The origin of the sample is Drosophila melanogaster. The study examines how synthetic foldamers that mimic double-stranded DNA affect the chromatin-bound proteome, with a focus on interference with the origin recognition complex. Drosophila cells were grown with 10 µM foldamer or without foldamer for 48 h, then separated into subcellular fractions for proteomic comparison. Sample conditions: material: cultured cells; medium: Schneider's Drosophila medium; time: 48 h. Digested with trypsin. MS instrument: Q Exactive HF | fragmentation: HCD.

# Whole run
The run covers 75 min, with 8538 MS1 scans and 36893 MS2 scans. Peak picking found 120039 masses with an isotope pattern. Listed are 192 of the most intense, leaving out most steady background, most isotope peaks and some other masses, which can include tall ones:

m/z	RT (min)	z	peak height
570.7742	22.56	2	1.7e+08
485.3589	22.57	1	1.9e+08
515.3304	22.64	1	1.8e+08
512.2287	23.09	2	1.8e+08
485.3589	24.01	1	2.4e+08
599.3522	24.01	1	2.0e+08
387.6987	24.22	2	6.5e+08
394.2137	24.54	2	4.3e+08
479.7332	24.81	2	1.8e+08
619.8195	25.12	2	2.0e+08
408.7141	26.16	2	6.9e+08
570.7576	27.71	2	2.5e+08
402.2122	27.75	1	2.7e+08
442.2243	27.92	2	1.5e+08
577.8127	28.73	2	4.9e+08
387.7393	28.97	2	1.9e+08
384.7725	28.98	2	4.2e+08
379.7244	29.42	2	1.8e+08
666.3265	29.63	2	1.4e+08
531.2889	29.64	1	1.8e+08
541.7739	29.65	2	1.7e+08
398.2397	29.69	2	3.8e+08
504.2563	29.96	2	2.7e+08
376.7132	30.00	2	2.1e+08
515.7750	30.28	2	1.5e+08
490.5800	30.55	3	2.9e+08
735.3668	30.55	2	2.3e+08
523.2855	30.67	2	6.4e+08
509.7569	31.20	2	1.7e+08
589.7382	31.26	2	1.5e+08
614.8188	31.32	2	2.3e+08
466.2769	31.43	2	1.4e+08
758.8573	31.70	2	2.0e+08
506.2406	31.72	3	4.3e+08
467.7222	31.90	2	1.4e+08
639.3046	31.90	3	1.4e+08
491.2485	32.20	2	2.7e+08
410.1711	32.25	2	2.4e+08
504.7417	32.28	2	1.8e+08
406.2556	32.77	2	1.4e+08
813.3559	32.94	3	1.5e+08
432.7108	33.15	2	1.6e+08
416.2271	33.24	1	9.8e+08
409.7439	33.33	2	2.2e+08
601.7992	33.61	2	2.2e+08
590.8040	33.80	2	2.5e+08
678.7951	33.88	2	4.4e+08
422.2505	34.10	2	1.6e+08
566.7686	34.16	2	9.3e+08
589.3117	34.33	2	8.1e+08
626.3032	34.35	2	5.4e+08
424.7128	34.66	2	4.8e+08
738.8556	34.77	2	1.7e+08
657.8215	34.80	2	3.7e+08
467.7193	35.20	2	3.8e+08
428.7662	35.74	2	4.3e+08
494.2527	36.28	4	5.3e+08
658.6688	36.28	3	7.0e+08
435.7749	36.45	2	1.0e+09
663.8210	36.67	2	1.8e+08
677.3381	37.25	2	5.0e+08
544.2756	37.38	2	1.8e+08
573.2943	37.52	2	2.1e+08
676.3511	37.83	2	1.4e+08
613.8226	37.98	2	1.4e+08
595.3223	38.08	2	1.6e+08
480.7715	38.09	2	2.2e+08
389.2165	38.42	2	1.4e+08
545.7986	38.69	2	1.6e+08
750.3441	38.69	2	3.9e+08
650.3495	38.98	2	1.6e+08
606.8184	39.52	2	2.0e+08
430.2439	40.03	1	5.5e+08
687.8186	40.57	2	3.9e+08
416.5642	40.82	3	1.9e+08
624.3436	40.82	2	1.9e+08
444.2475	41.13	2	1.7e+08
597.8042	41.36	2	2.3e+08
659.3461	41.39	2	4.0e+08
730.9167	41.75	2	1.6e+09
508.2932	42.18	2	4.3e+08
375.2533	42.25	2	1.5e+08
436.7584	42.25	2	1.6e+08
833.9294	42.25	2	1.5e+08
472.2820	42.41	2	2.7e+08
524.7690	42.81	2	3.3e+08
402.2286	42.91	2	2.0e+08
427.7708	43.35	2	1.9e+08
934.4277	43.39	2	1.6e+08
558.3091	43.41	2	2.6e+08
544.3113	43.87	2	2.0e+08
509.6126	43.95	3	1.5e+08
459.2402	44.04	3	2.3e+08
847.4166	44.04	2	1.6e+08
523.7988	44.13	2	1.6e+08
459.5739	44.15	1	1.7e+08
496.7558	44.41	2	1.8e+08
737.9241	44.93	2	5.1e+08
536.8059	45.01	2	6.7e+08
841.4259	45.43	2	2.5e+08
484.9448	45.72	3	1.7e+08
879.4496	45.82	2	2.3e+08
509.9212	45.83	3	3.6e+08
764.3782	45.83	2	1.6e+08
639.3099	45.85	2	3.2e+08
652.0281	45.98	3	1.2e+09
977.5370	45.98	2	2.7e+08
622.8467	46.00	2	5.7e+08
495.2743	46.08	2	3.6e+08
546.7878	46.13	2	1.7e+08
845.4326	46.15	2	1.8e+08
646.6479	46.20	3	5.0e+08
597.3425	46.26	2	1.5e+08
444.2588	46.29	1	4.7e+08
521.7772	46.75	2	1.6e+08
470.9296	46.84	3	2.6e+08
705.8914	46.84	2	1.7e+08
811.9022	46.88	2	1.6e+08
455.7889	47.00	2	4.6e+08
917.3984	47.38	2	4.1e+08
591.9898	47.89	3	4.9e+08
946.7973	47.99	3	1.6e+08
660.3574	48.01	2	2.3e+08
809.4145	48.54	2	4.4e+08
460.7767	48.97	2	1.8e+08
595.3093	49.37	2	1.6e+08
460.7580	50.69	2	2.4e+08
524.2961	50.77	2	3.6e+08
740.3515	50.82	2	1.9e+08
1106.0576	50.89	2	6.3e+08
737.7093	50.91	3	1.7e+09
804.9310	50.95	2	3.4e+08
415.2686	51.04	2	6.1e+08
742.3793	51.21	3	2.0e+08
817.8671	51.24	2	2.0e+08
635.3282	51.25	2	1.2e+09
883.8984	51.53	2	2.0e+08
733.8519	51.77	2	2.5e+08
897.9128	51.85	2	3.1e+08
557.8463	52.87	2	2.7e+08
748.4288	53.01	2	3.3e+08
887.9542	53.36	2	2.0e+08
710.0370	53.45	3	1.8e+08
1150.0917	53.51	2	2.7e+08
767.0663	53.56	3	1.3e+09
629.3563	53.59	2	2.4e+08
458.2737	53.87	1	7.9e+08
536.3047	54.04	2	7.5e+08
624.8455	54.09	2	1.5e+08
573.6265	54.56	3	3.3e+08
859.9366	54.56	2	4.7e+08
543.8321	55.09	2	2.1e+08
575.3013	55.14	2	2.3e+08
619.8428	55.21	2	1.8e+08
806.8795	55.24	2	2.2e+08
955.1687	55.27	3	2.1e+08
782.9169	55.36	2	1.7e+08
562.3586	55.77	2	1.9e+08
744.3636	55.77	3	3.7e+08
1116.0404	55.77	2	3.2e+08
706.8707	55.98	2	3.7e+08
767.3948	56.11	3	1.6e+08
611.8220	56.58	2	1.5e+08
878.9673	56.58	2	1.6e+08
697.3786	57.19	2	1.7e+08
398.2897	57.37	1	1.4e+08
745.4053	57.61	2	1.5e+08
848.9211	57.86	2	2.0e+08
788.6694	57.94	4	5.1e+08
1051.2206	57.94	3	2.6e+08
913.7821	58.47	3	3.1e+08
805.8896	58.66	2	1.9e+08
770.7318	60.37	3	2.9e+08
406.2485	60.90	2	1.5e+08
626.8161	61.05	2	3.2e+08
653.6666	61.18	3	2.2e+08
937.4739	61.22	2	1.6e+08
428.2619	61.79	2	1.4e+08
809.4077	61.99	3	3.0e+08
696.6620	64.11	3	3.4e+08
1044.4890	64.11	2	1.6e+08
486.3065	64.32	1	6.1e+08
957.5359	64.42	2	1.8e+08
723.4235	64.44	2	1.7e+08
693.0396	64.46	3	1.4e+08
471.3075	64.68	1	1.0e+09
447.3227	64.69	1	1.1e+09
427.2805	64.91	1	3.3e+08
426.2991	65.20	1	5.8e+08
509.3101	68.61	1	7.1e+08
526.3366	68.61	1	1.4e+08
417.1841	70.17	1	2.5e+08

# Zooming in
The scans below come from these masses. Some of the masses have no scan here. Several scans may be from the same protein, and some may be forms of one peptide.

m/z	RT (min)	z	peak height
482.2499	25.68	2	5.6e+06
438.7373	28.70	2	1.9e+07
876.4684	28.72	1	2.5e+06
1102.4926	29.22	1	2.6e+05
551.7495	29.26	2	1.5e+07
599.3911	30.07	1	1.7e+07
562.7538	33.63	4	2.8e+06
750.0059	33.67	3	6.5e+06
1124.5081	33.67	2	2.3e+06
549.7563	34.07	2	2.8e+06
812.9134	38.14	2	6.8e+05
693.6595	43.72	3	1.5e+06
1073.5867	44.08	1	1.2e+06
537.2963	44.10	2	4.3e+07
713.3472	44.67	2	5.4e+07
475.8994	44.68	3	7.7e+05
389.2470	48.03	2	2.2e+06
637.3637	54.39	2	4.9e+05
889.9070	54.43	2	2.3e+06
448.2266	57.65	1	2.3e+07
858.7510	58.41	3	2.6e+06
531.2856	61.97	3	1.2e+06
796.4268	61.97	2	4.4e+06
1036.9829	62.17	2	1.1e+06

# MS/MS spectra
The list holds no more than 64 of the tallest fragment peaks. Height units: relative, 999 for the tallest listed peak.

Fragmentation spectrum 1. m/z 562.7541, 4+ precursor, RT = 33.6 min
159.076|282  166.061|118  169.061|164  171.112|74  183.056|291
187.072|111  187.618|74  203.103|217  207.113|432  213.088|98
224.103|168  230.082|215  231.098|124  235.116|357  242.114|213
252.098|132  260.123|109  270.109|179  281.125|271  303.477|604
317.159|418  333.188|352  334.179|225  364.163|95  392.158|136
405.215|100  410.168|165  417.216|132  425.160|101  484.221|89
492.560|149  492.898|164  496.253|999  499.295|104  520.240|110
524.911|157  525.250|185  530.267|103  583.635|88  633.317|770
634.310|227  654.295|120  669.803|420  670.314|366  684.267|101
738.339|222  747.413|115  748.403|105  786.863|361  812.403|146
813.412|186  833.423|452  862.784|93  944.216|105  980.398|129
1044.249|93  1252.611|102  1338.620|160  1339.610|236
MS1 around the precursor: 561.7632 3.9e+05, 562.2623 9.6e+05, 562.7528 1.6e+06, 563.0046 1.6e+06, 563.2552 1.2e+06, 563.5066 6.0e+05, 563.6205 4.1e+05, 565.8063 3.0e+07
Likeliest peptide: EGTGTETPHSGC[+58.0055]TVSLHYTGR
ID confidence: highly likely, 90%
Other contenders: -
Protein: FK506-binding protein 59 (Fkbp59, Q9VL78)
Peak annotations:
159.076|282[a2]  166.061|118[?]  169.061|164[b2-H2O]  171.112|74[?]  183.056|291[?]
187.072|111[b2]  187.618|74[?]  203.103|217[int. TE-CO]  207.113|432[?]  213.088|98[int. TE-H2O]
224.103|168[?]  230.082|215[?]  231.098|124[int. TE]  235.116|357[?]  242.114|213[?]
252.098|132[?]  260.123|109[a3]  270.109|179[b3-H2O]  281.125|271[?]  303.477|604[?]
317.159|418[y5^2]  333.188|352[y3]  334.179|225[?]  364.163|95[?]  392.158|136[?]
405.215|100[?]  410.168|165[?]  417.216|132[y7^2]  425.160|101[?]  484.221|89[?]
492.560|149[y13^3]  492.898|164[y13^3 isotope]  496.253|999[y4]  499.295|104[?]  520.240|110[?]
524.911|157[y14^3]  525.250|185[y14^3 isotope]  530.267|103[?]  583.635|88[?]  633.317|770[y5]
634.310|227[?]  654.295|120[y18^3]  669.803|420[y12^2]  670.314|366[?]  684.267|101[?]
738.339|222[y13^2]  747.413|115[?]  748.403|105[?]  786.863|361[y14^2]  812.403|146[?]
813.412|186[?]  833.423|452[y7]  862.784|93[?]  944.216|105[?]  980.398|129[?]
1044.249|93[?]  1252.611|102[?]  1338.620|160[y12]  1339.610|236[?]

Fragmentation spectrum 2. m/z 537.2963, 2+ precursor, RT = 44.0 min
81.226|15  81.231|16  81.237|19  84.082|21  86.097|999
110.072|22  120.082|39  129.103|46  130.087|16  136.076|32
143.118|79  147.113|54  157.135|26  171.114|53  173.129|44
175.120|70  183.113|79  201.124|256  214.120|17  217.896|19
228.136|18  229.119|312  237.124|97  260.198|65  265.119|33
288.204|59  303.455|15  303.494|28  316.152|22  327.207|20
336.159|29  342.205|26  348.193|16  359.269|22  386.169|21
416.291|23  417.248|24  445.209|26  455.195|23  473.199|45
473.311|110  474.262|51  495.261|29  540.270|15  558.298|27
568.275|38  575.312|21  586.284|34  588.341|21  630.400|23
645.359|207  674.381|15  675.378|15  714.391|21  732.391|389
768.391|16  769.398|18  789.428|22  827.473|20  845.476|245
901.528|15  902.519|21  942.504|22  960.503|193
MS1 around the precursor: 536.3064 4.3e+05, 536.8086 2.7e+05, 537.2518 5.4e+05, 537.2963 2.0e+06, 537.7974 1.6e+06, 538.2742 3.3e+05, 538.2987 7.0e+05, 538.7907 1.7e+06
Likeliest peptide: IDLSGDGGVLK
ID confidence: almost certain, 99%
Other contenders: -
Protein: FK506-binding protein 59 (Fkbp59, Q9VL78)
Peak annotations:
81.226|15[?]  81.231|16[?]  81.237|19[?]  84.082|21[immonium K-NH3]  86.097|999[immonium L/I]
110.072|22[?]  120.082|39[?]  129.103|46[y1-H2O]  130.087|16[y1-NH3]  136.076|32[?]
143.118|79[?]  147.113|54[y1]  157.135|26[?]  171.114|53[?]  173.129|44[?]
175.120|70[?]  183.113|79[?]  201.124|256[a2]  214.120|17[int. GGV]  217.896|19[?]
228.136|18[?]  229.119|312[b2]  237.124|97[?]  260.198|65[y2]  265.119|33[?]
288.204|59[?]  303.455|15[?]  303.494|28[?]  316.152|22[int. DLS]  327.207|20[int. GGVL]
336.159|29[?]  342.205|26[b3]  348.193|16[?]  359.269|22[y3]  386.169|21[?]
416.291|23[y4]  417.248|24[?]  445.209|26[?]  455.195|23[?]  473.199|45[?]
473.311|110[y5]  474.262|51[?]  495.261|29[?]  540.270|15[?]  558.298|27[?]
568.275|38[?]  575.312|21[?]  586.284|34[?]  588.341|21[y6]  630.400|23[?]
645.359|207[y7]  674.381|15[?]  675.378|15[?]  714.391|21[?]  732.391|389[y8]
768.391|16[?]  769.398|18[?]  789.428|22[?]  827.473|20[y9-H2O]  845.476|245[y9]
901.528|15[?]  902.519|21[?]  942.504|22[?]  960.503|193[y10]

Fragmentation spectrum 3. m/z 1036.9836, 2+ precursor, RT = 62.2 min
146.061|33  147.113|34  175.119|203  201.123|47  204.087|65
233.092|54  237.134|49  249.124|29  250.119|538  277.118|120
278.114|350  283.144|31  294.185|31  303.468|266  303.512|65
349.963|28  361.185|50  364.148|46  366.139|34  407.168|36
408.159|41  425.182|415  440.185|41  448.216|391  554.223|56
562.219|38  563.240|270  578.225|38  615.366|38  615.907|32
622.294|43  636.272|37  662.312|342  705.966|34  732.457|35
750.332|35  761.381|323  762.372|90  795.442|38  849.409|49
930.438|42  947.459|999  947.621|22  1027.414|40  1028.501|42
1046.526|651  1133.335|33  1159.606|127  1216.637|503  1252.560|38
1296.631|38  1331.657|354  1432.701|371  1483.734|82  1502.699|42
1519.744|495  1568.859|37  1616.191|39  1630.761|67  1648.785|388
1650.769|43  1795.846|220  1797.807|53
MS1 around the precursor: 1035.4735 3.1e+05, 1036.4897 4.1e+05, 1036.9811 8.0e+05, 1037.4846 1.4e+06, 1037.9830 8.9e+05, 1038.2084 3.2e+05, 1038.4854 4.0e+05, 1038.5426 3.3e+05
Likeliest peptide: NYFESTDGLVWVVDSADR
ID confidence: almost certain, 99%
Other contenders: -
Protein: ADP-ribosylation factor-like protein 2 (Arl2, Q06849)
Peak annotations:
146.061|33[?]  147.113|34[?]  175.119|203[y1]  201.123|47[?]  204.087|65[?]
233.092|54[?]  237.134|49[?]  249.124|29[int. FE-CO]  250.119|538[a2]  277.118|120[int. FE]
278.114|350[b2]  283.144|31[?]  294.185|31[?]  303.468|266[?]  303.512|65[?]
349.963|28[?]  361.185|50[y3]  364.148|46[int. FES]  366.139|34[?]  407.168|36[b3-H2O]
408.159|41[b3-NH3]  425.182|415[b3]  440.185|41[int. YFE]  448.216|391[y4]  554.223|56[b4]
562.219|38[?]  563.240|270[y5]  578.225|38[?]  615.366|38[?]  615.907|32[?]
622.294|43[?]  636.272|37[?]  662.312|342[y6]  705.966|34[?]  732.457|35[?]
750.332|35[?]  761.381|323[y7]  762.372|90[?]  795.442|38[?]  849.409|49[?]
930.438|42[y8-NH3]  947.459|999[y8]  947.621|22[?]  1027.414|40[?]  1028.501|42[?]
1046.526|651[y9]  1133.335|33[?]  1159.606|127[y10]  1216.637|503[y11]  1252.560|38[?]
1296.631|38[?]  1331.657|354[y12]  1432.701|371[y13]  1483.734|82[?]  1502.699|42[y14-NH3]
1519.744|495[y14]  1568.859|37[?]  1616.191|39[?]  1630.761|67[y15-H2O]  1648.785|388[y15]
1650.769|43[?]  1795.846|220[y16]  1797.807|53[?]

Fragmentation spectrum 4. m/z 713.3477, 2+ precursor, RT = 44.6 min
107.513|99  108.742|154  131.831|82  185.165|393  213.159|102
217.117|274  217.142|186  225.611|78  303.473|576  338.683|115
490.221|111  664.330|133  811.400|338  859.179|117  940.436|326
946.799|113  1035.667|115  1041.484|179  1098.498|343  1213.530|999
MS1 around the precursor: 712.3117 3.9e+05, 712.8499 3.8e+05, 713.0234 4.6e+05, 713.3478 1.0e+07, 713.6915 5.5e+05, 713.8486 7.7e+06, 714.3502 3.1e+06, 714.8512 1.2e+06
Likeliest peptide: LVDGTEFDSSLSR
ID confidence: almost certain, 99%
Other contenders: -
Protein: FK506-binding protein 59 (Fkbp59, Q9VL78)
Peak annotations:
107.513|99[?]  108.742|154[?]  131.831|82[?]  185.165|393[a2]  213.159|102[b2]
217.117|274[?]  217.142|186[?]  225.611|78[?]  303.473|576[?]  338.683|115[?]
490.221|111[?]  664.330|133[y6]  811.400|338[y7]  859.179|117[?]  940.436|326[y8]
946.799|113[?]  1035.667|115[?]  1041.484|179[y9]  1098.498|343[y10]  1213.530|999[y11]

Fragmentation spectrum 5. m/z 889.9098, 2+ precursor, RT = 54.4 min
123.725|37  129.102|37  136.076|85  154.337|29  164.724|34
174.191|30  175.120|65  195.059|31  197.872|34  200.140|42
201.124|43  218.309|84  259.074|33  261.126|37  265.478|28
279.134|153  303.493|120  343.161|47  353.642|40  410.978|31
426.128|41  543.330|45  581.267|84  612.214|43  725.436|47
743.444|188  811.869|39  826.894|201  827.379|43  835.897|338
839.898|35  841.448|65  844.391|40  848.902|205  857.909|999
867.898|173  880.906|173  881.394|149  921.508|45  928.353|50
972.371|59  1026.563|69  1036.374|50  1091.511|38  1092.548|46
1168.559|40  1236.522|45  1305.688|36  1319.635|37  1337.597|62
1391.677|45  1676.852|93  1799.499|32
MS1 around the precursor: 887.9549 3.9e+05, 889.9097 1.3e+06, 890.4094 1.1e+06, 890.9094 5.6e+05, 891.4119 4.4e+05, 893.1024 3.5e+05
Likeliest peptide: none found

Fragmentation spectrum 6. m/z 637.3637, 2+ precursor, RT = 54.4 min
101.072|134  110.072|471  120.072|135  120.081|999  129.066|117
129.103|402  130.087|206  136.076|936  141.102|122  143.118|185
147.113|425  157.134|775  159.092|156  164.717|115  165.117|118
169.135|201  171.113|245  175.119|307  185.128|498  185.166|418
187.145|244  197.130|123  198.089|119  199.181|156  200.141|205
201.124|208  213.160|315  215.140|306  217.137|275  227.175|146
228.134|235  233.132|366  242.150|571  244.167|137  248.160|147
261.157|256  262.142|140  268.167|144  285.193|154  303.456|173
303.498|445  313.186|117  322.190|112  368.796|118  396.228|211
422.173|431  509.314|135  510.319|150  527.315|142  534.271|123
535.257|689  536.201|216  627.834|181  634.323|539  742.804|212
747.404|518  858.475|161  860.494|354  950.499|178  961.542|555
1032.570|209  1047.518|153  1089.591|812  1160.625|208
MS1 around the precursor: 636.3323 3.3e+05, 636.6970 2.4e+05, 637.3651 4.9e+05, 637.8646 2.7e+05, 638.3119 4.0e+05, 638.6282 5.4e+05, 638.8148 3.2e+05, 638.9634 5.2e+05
Likeliest peptide: LAGATLLVLC[+58.0055]NK
ID confidence: highly likely, 90%
Other contenders: -
Protein: ADP-ribosylation factor-like protein 2 (Arl2, Q06849)
Peak annotations:
101.072|134[int. AG-CO]  110.072|471[?]  120.072|135[?]  120.081|999[?]  129.066|117[int. AG]
129.103|402[y1-H2O]  130.087|206[y1-NH3]  136.076|936[?]  141.102|122[?]  143.118|185[?]
147.113|425[y1]  157.134|775[a2]  159.092|156[?]  164.717|115[?]  165.117|118[?]
169.135|201[?]  171.113|245[?]  175.119|307[?]  185.128|498[b2]  185.166|418[int. LV-CO]
187.145|244[int. TL-CO]  197.130|123[int. TL-H2O]  198.089|119[?]  199.181|156[int. LL-CO]  200.141|205[?]
201.124|208[?]  213.160|315[int. LV]  215.140|306[int. TL]  217.137|275[?]  227.175|146[int. LL]
228.134|235[?]  233.132|366[?]  242.150|571[b3]  244.167|137[?]  248.160|147[?]
261.157|256[y2]  262.142|140[?]  268.167|144[?]  285.193|154[a4]  303.456|173[?]
303.498|445[?]  313.186|117[b4]  322.190|112[?]  368.796|118[?]  396.228|211[b5-H2O]
422.173|431[y3]  509.314|135[b6-H2O]  510.319|150[?]  527.315|142[b6]  534.271|123[?]
535.257|689[y4]  536.201|216[?]  627.834|181[?]  634.323|539[y5]  742.804|212[?]
747.404|518[y6]  858.475|161[?]  860.494|354[y7]  950.499|178[?]  961.542|555[y8]
1032.570|209[y9]  1047.518|153[?]  1089.591|812[y10]  1160.625|208[y11]

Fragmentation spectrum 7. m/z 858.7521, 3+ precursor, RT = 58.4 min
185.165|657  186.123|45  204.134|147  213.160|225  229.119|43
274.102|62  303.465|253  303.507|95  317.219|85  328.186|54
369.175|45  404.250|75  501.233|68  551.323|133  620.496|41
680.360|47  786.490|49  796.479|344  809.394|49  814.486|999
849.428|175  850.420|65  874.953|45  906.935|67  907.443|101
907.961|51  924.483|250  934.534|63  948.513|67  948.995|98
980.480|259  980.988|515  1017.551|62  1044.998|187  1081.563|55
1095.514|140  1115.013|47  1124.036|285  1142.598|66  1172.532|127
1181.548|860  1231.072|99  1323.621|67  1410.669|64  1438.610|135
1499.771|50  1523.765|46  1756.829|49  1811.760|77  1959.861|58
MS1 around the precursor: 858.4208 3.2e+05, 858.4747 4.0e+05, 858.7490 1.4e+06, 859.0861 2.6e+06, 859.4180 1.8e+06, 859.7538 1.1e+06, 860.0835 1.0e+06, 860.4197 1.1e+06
Likeliest peptide: LVDGTEFDSSLSRNEPFEFSLGK
ID confidence: almost certain, 99%
Other contenders: -
Protein: FK506-binding protein 59 (Fkbp59, Q9VL78)
Peak annotations:
185.165|657[a2]  186.123|45[y2-H2O]  204.134|147[y2]  213.160|225[b2]  229.119|43[?]
274.102|62[int. DGT]  303.465|253[?]  303.507|95[?]  317.219|85[y3]  328.186|54[b3]
369.175|45[?]  404.250|75[y4]  501.233|68[?]  551.323|133[y5]  620.496|41[?]
680.360|47[y6]  786.490|49[?]  796.479|344[?]  809.394|49[?]  814.486|999[?]
849.428|175[y15^2]  850.420|65[?]  874.953|45[?]  906.935|67[y16^2]  907.443|101[y8-NH3]
907.961|51[?]  924.483|250[y8]  934.534|63[?]  948.513|67[?]  948.995|98[?]
980.480|259[y17^2]  980.988|515[y17^2 isotope]  1017.551|62[?]  1044.998|187[y18^2]  1081.563|55[?]
1095.514|140[y19^2]  1115.013|47[y20-H2O^2]  1124.036|285[y20^2]  1142.598|66[?]  1172.532|127[y21-H2O^2]
1181.548|860[y21^2]  1231.072|99[y22^2]  1323.621|67[?]  1410.669|64[?]  1438.610|135[?]
1499.771|50[?]  1523.765|46[y13]  1756.829|49[?]  1811.760|77[?]  1959.861|58[?]

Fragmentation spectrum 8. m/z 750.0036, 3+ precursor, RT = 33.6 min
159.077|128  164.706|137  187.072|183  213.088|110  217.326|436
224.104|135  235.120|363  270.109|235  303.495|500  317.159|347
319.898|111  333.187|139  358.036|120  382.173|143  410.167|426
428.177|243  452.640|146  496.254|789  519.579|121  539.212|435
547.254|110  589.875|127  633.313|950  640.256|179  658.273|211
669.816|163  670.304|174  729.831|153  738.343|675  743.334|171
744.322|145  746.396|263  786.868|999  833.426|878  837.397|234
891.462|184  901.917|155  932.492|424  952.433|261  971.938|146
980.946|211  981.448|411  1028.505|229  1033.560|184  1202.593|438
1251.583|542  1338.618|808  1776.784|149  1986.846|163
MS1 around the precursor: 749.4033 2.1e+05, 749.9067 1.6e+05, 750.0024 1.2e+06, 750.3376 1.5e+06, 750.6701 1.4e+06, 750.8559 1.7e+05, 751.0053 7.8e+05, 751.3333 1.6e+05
The same neutral mass as scan 1, at another charge and at about the same time. The peaks in common include that scan's y4, y5, y5^2, y7, y12, y12^2, y13^2 and y14^2.
Likeliest peptide: EGTGTETPHSGC[+58.0055]TVSLHYTGR
ID confidence: highly likely, 90%
Other contenders: -
Protein: FK506-binding protein 59 (Fkbp59, Q9VL78)
Peak annotations:
159.077|128[a2]  164.706|137[?]  187.072|183[b2]  213.088|110[?]  217.326|436[?]
224.104|135[?]  235.120|363[int. PH]  270.109|235[b3-H2O]  303.495|500[?]  317.159|347[y5^2]
319.898|111[?]  333.187|139[y3]  358.036|120[?]  382.173|143[?]  410.167|426[?]
428.177|243[b5-H2O]  452.640|146[?]  496.254|789[y4]  519.579|121[?]  539.212|435[?]
547.254|110[?]  589.875|127[?]  633.313|950[y5]  640.256|179[?]  658.273|211[b7-H2O]
669.816|163[y12^2]  670.304|174[?]  729.831|153[y13-NH3^2]  738.343|675[y13^2]  743.334|171[?]
744.322|145[parent-NH3^3]  746.396|263[y6]  786.868|999[y14^2]  833.426|878[y7]  837.397|234[y15^2]
891.462|184[?]  901.917|155[y16^2]  932.492|424[y8]  952.433|261[y17^2]  971.938|146[y18-H2O^2]
980.946|211[y18^2]  981.448|411[y18^2 isotope]  1028.505|229[?]  1033.560|184[y9]  1202.593|438[?]
1251.583|542[y11]  1338.618|808[y12]  1776.784|149[?]  1986.846|163[?]

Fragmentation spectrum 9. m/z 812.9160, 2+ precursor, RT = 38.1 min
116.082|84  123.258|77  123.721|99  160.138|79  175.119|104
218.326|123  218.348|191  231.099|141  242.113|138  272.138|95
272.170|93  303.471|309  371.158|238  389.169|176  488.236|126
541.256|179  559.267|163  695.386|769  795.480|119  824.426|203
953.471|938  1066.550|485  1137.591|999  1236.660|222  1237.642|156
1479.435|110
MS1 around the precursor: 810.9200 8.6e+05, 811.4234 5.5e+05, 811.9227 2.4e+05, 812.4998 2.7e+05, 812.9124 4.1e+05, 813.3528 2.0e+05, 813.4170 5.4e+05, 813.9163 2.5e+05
Likeliest peptide: SATEVAIEEPQPTPR
ID confidence: almost certain, 99%
Other contenders: -
Protein: CG8675-PA (CG8675, B4F5N9)
Peak annotations:
116.082|84[?]  123.258|77[?]  123.721|99[?]  160.138|79[?]  175.119|104[y1]
218.326|123[?]  218.348|191[?]  231.099|141[int. TE]  242.113|138[b3-H2O]  272.138|95[?]
272.170|93[y2]  303.471|309[?]  371.158|238[b4-H2O]  389.169|176[b4]  488.236|126[b5]
541.256|179[?]  559.267|163[b6]  695.386|769[y6]  795.480|119[?]  824.426|203[y7]
953.471|938[y8]  1066.550|485[y9]  1137.591|999[y10]  1236.660|222[y11]  1237.642|156[?]
1479.435|110[?]

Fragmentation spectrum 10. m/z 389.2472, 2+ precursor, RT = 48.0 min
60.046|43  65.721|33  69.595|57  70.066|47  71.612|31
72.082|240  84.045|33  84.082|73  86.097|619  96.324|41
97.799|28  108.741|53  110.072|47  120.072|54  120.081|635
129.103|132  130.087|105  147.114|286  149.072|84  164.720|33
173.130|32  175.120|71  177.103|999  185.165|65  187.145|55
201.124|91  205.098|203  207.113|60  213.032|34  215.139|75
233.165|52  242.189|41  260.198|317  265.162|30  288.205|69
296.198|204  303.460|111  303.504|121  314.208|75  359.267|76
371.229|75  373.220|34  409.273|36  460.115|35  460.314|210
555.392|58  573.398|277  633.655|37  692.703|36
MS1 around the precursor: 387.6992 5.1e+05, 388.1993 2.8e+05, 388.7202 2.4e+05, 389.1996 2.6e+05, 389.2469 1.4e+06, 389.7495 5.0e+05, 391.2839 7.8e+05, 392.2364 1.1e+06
Likeliest peptide: GFLTVLK
ID confidence: almost certain, 99%
Other contenders: -
Protein: ADP-ribosylation factor-like protein 2 (Arl2, Q06849)
Peak annotations:
60.046|43[?]  65.721|33[?]  69.595|57[?]  70.066|47[?]  71.612|31[?]
72.082|240[immonium V]  84.045|33[?]  84.082|73[immonium K-NH3]  86.097|619[immonium L/I]  96.324|41[?]
97.799|28[?]  108.741|53[?]  110.072|47[?]  120.072|54[?]  120.081|635[immonium F]
129.103|132[y1-H2O]  130.087|105[y1-NH3]  147.114|286[y1]  149.072|84[?]  164.720|33[?]
173.130|32[int. TV-CO]  175.120|71[?]  177.103|999[a2]  185.165|65[?]  187.145|55[int. LT-CO]
201.124|91[int. TV]  205.098|203[b2]  207.113|60[?]  213.032|34[?]  215.139|75[int. LT]
233.165|52[?]  242.189|41[y2-H2O]  260.198|317[y2]  265.162|30[?]  288.205|69[?]
296.198|204[int. LTV-H2O]  303.460|111[?]  303.504|121[?]  314.208|75[int. LTV]  359.267|76[y3]
371.229|75[?]  373.220|34[?]  409.273|36[?]  460.115|35[?]  460.314|210[y4]
555.392|58[y5-H2O]  573.398|277[y5]  633.655|37[?]  692.703|36[?]

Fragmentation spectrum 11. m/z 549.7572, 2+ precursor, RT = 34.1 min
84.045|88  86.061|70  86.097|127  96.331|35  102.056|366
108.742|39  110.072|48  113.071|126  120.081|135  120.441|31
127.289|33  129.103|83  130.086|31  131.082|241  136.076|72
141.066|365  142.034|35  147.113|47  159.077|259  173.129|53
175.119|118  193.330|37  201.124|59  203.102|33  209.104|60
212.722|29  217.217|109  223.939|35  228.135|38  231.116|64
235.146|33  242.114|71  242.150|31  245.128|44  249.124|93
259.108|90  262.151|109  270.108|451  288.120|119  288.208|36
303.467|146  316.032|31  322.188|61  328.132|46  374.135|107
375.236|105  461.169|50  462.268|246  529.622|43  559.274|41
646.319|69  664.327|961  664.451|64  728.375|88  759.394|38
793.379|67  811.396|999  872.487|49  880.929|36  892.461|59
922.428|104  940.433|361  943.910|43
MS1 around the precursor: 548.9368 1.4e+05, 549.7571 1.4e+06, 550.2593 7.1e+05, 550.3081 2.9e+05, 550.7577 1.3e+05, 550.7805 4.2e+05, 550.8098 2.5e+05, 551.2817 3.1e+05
Against scan 4, this peptide measures about 327.18 Da lighter. Recurring here: scan 4's y6, y7 and y8.
Likeliest peptide: GTEFDSSLSR
ID confidence: almost certain, 99%
Other contenders: -
Protein: FK506-binding protein 59 (Fkbp59, Q9VL78)
Peak annotations:
84.045|88[immonium E-H2O]  86.061|70[?]  86.097|127[immonium L/I]  96.331|35[?]  102.056|366[immonium E]
108.742|39[?]  110.072|48[?]  113.071|126[?]  120.081|135[immonium F]  120.441|31[?]
127.289|33[?]  129.103|83[?]  130.086|31[?]  131.082|241[a2]  136.076|72[?]
141.066|365[b2-H2O]  142.034|35[?]  147.113|47[?]  159.077|259[b2]  173.129|53[int. SL-CO]
175.119|118[y1]  193.330|37[?]  201.124|59[int. SL]  203.102|33[?]  209.104|60[?]
212.722|29[?]  217.217|109[?]  223.939|35[?]  228.135|38[?]  231.116|64[?]
235.146|33[?]  242.114|71[?]  242.150|31[?]  245.128|44[y2-NH3]  249.124|93[?]
259.108|90[?]  262.151|109[y2]  270.108|451[b3-H2O]  288.120|119[b3]  288.208|36[?]
303.467|146[?]  316.032|31[?]  322.188|61[?]  328.132|46[?]  374.135|107[?]
375.236|105[y3]  461.169|50[?]  462.268|246[y4]  529.622|43[?]  559.274|41[?]
646.319|69[y6-H2O]  664.327|961[y6]  664.451|64[?]  728.375|88[?]  759.394|38[?]
793.379|67[y7-H2O]  811.396|999[y7]  872.487|49[?]  880.929|36[?]  892.461|59[?]
922.428|104[y8-H2O]  940.433|361[y8]  943.910|43[?]

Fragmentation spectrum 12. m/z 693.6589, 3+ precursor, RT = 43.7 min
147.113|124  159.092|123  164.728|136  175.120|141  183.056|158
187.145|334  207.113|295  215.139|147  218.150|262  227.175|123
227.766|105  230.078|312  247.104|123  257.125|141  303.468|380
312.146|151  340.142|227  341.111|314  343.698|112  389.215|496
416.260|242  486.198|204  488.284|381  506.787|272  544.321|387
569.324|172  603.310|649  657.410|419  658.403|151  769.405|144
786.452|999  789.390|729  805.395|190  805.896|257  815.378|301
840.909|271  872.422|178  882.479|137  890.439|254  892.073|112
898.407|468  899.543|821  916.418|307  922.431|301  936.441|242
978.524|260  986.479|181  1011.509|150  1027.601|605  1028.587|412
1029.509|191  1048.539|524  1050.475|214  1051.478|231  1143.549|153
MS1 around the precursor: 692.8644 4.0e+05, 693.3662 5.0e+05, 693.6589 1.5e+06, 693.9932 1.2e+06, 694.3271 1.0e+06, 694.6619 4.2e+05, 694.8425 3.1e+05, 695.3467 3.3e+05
Likeliest peptide: TLEHNGYTLNM(+15.99)WDVGGQK
ID confidence: almost certain, 99%
Other contenders: -
Protein: ADP-ribosylation factor-like protein 2 (Arl2, Q06849)
Peak annotations:
147.113|124[y1]  159.092|123[immonium W]  164.728|136[?]  175.120|141[?]  183.056|158[?]
187.145|334[a2]  207.113|295[?]  215.139|147[b2]  218.150|262[?]  227.175|123[?]
227.766|105[?]  230.078|312[?]  247.104|123[?]  257.125|141[?]  303.468|380[?]
312.146|151[?]  340.142|227[?]  341.111|314[?]  343.698|112[?]  389.215|496[y4]
416.260|242[?]  486.198|204[?]  488.284|381[y5]  506.787|272[?]  544.321|387[?]
569.324|172[?]  603.310|649[y6]  657.410|419[?]  658.403|151[?]  769.405|144[?]
786.452|999[?]  789.390|729[y7]  805.395|190[?]  805.896|257[?]  815.378|301[b7]
840.909|271[?]  872.422|178[?]  882.479|137[?]  890.439|254[?]  892.073|112[?]
898.407|468[b8-H2O]  899.543|821[?]  916.418|307[b8]  922.431|301[?]  936.441|242[?]
978.524|260[?]  986.479|181[?]  1011.509|150[?]  1027.601|605[?]  1028.587|412[?]
1029.509|191[b9]  1048.539|524[?]  1050.475|214[y9]  1051.478|231[y9 isotope]  1143.549|153[b10]

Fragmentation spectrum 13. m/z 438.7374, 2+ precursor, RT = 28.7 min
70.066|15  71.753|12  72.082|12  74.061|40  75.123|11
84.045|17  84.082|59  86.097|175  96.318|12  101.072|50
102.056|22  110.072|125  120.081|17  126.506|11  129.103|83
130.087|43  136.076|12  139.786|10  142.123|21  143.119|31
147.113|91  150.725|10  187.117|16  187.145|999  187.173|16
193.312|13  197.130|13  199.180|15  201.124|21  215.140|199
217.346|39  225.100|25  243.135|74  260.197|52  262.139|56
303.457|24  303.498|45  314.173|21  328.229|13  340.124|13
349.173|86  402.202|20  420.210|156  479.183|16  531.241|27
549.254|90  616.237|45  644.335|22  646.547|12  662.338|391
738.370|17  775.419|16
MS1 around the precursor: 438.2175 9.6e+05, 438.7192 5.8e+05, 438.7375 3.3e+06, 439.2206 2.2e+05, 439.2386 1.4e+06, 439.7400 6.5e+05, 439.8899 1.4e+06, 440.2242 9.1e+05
Likeliest peptide: TILEASDK
ID confidence: almost certain, 99%
Other contenders: -
Protein: FK506-binding protein 59 (Fkbp59, Q9VL78)
Peak annotations:
70.066|15[?]  71.753|12[?]  72.082|12[?]  74.061|40[a1]  75.123|11[?]
84.045|17[immonium E-H2O]  84.082|59[immonium K-NH3]  86.097|175[immonium L/I]  96.318|12[?]  101.072|50[?]
102.056|22[immonium E]  110.072|125[?]  120.081|17[?]  126.506|11[?]  129.103|83[y1-H2O]
130.087|43[y1-NH3]  136.076|12[?]  139.786|10[?]  142.123|21[?]  143.119|31[?]
147.113|91[y1]  150.725|10[?]  187.117|16[?]  187.145|999[a2]  187.173|16[?]
193.312|13[?]  197.130|13[b2-H2O]  199.180|15[?]  201.124|21[?]  215.140|199[b2]
217.346|39[?]  225.100|25[?]  243.135|74[int. LE]  260.197|52[?]  262.139|56[y2]
303.457|24[?]  303.498|45[?]  314.173|21[int. LEA]  328.229|13[?]  340.124|13[?]
349.173|86[y3]  402.202|20[y4-H2O]  420.210|156[y4]  479.183|16[?]  531.241|27[y5-H2O]
549.254|90[y5]  616.237|45[?]  644.335|22[?]  646.547|12[?]  662.338|391[y6]
738.370|17[?]  775.419|16[y7]

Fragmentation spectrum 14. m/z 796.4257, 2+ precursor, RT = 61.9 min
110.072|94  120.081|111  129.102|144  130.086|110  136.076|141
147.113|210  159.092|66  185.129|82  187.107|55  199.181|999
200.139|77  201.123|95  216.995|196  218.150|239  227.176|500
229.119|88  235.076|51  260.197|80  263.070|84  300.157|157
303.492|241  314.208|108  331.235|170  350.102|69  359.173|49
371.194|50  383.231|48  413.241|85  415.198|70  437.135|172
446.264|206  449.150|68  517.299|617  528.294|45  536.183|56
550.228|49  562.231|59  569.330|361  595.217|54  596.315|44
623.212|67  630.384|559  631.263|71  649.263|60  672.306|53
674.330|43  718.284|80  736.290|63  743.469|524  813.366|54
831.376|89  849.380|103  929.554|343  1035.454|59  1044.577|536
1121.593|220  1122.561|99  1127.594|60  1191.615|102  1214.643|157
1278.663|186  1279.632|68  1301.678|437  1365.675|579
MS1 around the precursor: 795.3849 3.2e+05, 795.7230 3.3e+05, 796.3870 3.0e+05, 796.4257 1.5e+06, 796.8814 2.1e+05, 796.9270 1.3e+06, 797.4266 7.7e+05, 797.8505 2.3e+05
Likeliest peptide: LLSSM(+15.99)DWLIADIAK
ID confidence: almost certain, 99%
Other contenders: -
Protein: ADP-ribosylation factor-like protein 2 (Arl2, Q06849)
Peak annotations:
110.072|94[?]  120.081|111[?]  129.102|144[y1-H2O]  130.086|110[y1-NH3]  136.076|141[?]
147.113|210[y1]  159.092|66[immonium W]  185.129|82[int. IA]  187.107|55[?]  199.181|999[a2]
200.139|77[y2-H2O]  201.123|95[y2-NH3]  216.995|196[?]  218.150|239[y2]  227.176|500[b2]
229.119|88[int. DI]  235.076|51[int. SM(+15.99)]  260.197|80[?]  263.070|84[int. M(+15.99)D]  300.157|157[int. IAD]
303.492|241[?]  314.208|108[b3]  331.235|170[y3]  350.102|69[int. SM(+15.99)D]  359.173|49[?]
371.194|50[int. ADIA]  383.231|48[b4-H2O]  413.241|85[int. LIAD]  415.198|70[int. DWL]  437.135|172[int. SSM(+15.99)D]
446.264|206[y4]  449.150|68[int. M(+15.99)DW]  517.299|617[y5]  528.294|45[?]  536.183|56[int. SM(+15.99)DW]
550.228|49[?]  562.231|59[int. M(+15.99)DWL]  569.330|361[?]  595.217|54[?]  596.315|44[y10^2]
623.212|67[?]  630.384|559[y6]  631.263|71[?]  649.263|60[?]  672.306|53[?]
674.330|43[y12-H2O^2]  718.284|80[?]  736.290|63[?]  743.469|524[y7]  813.366|54[?]
831.376|89[b7-H2O]  849.380|103[b7]  929.554|343[y8]  1035.454|59[?]  1044.577|536[y9]
1121.593|220[?]  1122.561|99[?]  1127.594|60[?]  1191.615|102[y10]  1214.643|157[y11-CH4SO]
1278.663|186[?]  1279.632|68[?]  1301.678|437[y12-CH4SO]  1365.675|579[y12]

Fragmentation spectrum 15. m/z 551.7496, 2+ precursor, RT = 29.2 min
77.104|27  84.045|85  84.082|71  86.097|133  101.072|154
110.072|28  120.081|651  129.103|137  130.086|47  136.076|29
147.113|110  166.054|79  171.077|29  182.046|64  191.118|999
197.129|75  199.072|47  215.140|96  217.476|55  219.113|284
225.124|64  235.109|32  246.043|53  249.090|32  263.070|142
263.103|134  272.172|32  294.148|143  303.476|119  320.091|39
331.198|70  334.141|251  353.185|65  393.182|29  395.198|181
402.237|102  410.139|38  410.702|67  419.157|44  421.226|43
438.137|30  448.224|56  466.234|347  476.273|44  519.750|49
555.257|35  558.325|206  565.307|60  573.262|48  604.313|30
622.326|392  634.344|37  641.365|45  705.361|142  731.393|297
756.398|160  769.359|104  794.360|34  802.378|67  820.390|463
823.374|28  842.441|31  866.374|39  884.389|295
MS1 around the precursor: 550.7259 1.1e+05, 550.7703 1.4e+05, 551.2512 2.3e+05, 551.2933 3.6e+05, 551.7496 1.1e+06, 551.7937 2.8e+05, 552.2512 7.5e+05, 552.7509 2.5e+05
Likeliest peptide: AFDM(+15.99)GVATM(+15.99)K
ID confidence: almost certain, 99%
Other contenders: -
Protein: FK506-binding protein 59 (Fkbp59, Q9VL78)
Peak annotations:
77.104|27[?]  84.045|85[?]  84.082|71[immonium K-NH3]  86.097|133[?]  101.072|154[?]
110.072|28[?]  120.081|651[immonium F]  129.103|137[y1-H2O]  130.086|47[y1-NH3]  136.076|29[?]
147.113|110[y1]  166.054|79[?]  171.077|29[?]  182.046|64[?]  191.118|999[a2]
197.129|75[?]  199.072|47[?]  215.140|96[?]  217.476|55[?]  219.113|284[b2]
225.124|64[?]  235.109|32[int. FD-CO]  246.043|53[?]  249.090|32[int. TM(+15.99)]  263.070|142[int. DM(+15.99)]
263.103|134[int. FD]  272.172|32[?]  294.148|143[y2]  303.476|119[?]  320.091|39[int. DM(+15.99)G]
331.198|70[y3-CH4SO]  334.141|251[b3]  353.185|65[?]  393.182|29[?]  395.198|181[y3]
402.237|102[y4-CH4SO]  410.139|38[int. FDM(+15.99)]  410.702|67[?]  419.157|44[int. DM(+15.99)GV]  421.226|43[?]
438.137|30[?]  448.224|56[y4-H2O]  466.234|347[y4]  476.273|44[?]  519.750|49[parent-CH4SO^2]
555.257|35[?]  558.325|206[y6-CH4SO]  565.307|60[y5]  573.262|48[?]  604.313|30[y6-H2O]
622.326|392[y6]  634.344|37[?]  641.365|45[?]  705.361|142[y7-CH4SO]  731.393|297[?]
756.398|160[?]  769.359|104[y7]  794.360|34[?]  802.378|67[?]  820.390|463[y8-CH4SO]
823.374|28[?]  842.441|31[?]  866.374|39[y8-H2O]  884.389|295[y8]

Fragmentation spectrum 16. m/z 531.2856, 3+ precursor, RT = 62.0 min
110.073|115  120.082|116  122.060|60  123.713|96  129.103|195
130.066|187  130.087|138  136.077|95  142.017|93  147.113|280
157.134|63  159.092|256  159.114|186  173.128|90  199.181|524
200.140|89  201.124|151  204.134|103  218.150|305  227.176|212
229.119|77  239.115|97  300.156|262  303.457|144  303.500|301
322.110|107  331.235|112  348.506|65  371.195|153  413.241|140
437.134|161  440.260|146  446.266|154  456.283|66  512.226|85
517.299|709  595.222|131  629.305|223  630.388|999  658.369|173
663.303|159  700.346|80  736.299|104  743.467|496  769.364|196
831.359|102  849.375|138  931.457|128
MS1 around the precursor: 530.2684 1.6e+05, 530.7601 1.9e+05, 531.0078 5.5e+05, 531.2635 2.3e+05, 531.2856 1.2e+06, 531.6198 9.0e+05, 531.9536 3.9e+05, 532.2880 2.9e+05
The same neutral mass as scan 14, in a different charge state and at about the same time. Recurring here: that scan's b7, y1, y2, y3, y4, y5, y6 and y7.
Likeliest peptide: LLSSM(+15.99)DWLIADIAK
ID confidence: almost certain, 99%
Other contenders: -
Protein: ADP-ribosylation factor-like protein 2 (Arl2, Q06849)
Peak annotations:
110.073|115[?]  120.082|116[?]  122.060|60[?]  123.713|96[?]  129.103|195[y1-H2O]
130.066|187[?]  130.087|138[y1-NH3]  136.077|95[?]  142.017|93[?]  147.113|280[y1]
157.134|63[?]  159.092|256[immonium W]  159.114|186[?]  173.128|90[?]  199.181|524[a2]
200.140|89[y2-H2O]  201.124|151[y2-NH3]  204.134|103[?]  218.150|305[y2]  227.176|212[b2]
229.119|77[int. DI]  239.115|97[?]  300.156|262[int. IAD]  303.457|144[?]  303.500|301[?]
322.110|107[int. SSM(+15.99)]  331.235|112[y3]  348.506|65[?]  371.195|153[int. ADIA]  413.241|140[int. LIAD]
437.134|161[int. SSM(+15.99)D]  440.260|146[?]  446.266|154[y4]  456.283|66[?]  512.226|85[?]
517.299|709[y5]  595.222|131[?]  629.305|223[?]  630.388|999[y6]  658.369|173[?]
663.303|159[b6]  700.346|80[?]  736.299|104[?]  743.467|496[y7]  769.364|196[?]
831.359|102[?]  849.375|138[b7]  931.457|128[?]

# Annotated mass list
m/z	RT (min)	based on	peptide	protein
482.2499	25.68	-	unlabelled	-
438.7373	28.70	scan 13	TILEASDK	Fkbp59
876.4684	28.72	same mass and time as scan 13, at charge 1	TILEASDK	Fkbp59
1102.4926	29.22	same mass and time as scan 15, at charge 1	AFDM(+15.99)GVATM(+15.99)K	Fkbp59
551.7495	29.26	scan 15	AFDM(+15.99)GVATM(+15.99)K	Fkbp59
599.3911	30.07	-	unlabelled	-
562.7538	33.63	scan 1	EGTGTETPHSGC[+58.0055]TVSLHYTGR	Fkbp59
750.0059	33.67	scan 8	EGTGTETPHSGC[+58.0055]TVSLHYTGR	Fkbp59
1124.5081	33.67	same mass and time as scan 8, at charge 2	EGTGTETPHSGC[+58.0055]TVSLHYTGR	Fkbp59
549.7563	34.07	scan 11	GTEFDSSLSR	Fkbp59
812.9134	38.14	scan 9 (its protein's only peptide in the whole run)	SATEVAIEEPQPTPR	CG8675-PA (B4F5N9) (rests on one peptide)
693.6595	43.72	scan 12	TLEHNGYTLNM(+15.99)WDVGGQK	Arl2
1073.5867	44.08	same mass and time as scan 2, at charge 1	IDLSGDGGVLK	Fkbp59
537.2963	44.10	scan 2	IDLSGDGGVLK	Fkbp59
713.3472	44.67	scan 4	LVDGTEFDSSLSR	Fkbp59
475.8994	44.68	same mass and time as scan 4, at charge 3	LVDGTEFDSSLSR	Fkbp59
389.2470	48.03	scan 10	GFLTVLK	Arl2
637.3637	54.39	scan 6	LAGATLLVLC[+58.0055]NK	Arl2
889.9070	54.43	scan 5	unlabelled	-
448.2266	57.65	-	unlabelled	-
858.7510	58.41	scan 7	LVDGTEFDSSLSRNEPFEFSLGK	Fkbp59
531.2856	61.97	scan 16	LLSSM(+15.99)DWLIADIAK	Arl2
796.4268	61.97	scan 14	LLSSM(+15.99)DWLIADIAK	Arl2
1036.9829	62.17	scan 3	NYFESTDGLVWVVDSADR	Arl2

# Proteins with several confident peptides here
- Scans 1, 2, 4, 7, 8, 11, 13 and 15: 7 peptides of FK506-binding protein 59 (Fkbp59, Q9VL78). These scans cover residues 7-17, 22-65, 71-80 and 135-142 of its 439 residues.
- Scans 3, 6, 10, 12, 14 and 16: 5 peptides of ADP-ribosylation factor-like protein 2 (Arl2, Q06849). These scans cover residues 2-8, 54-71, 79-96, 115-126 and 165-178 of its 184 residues.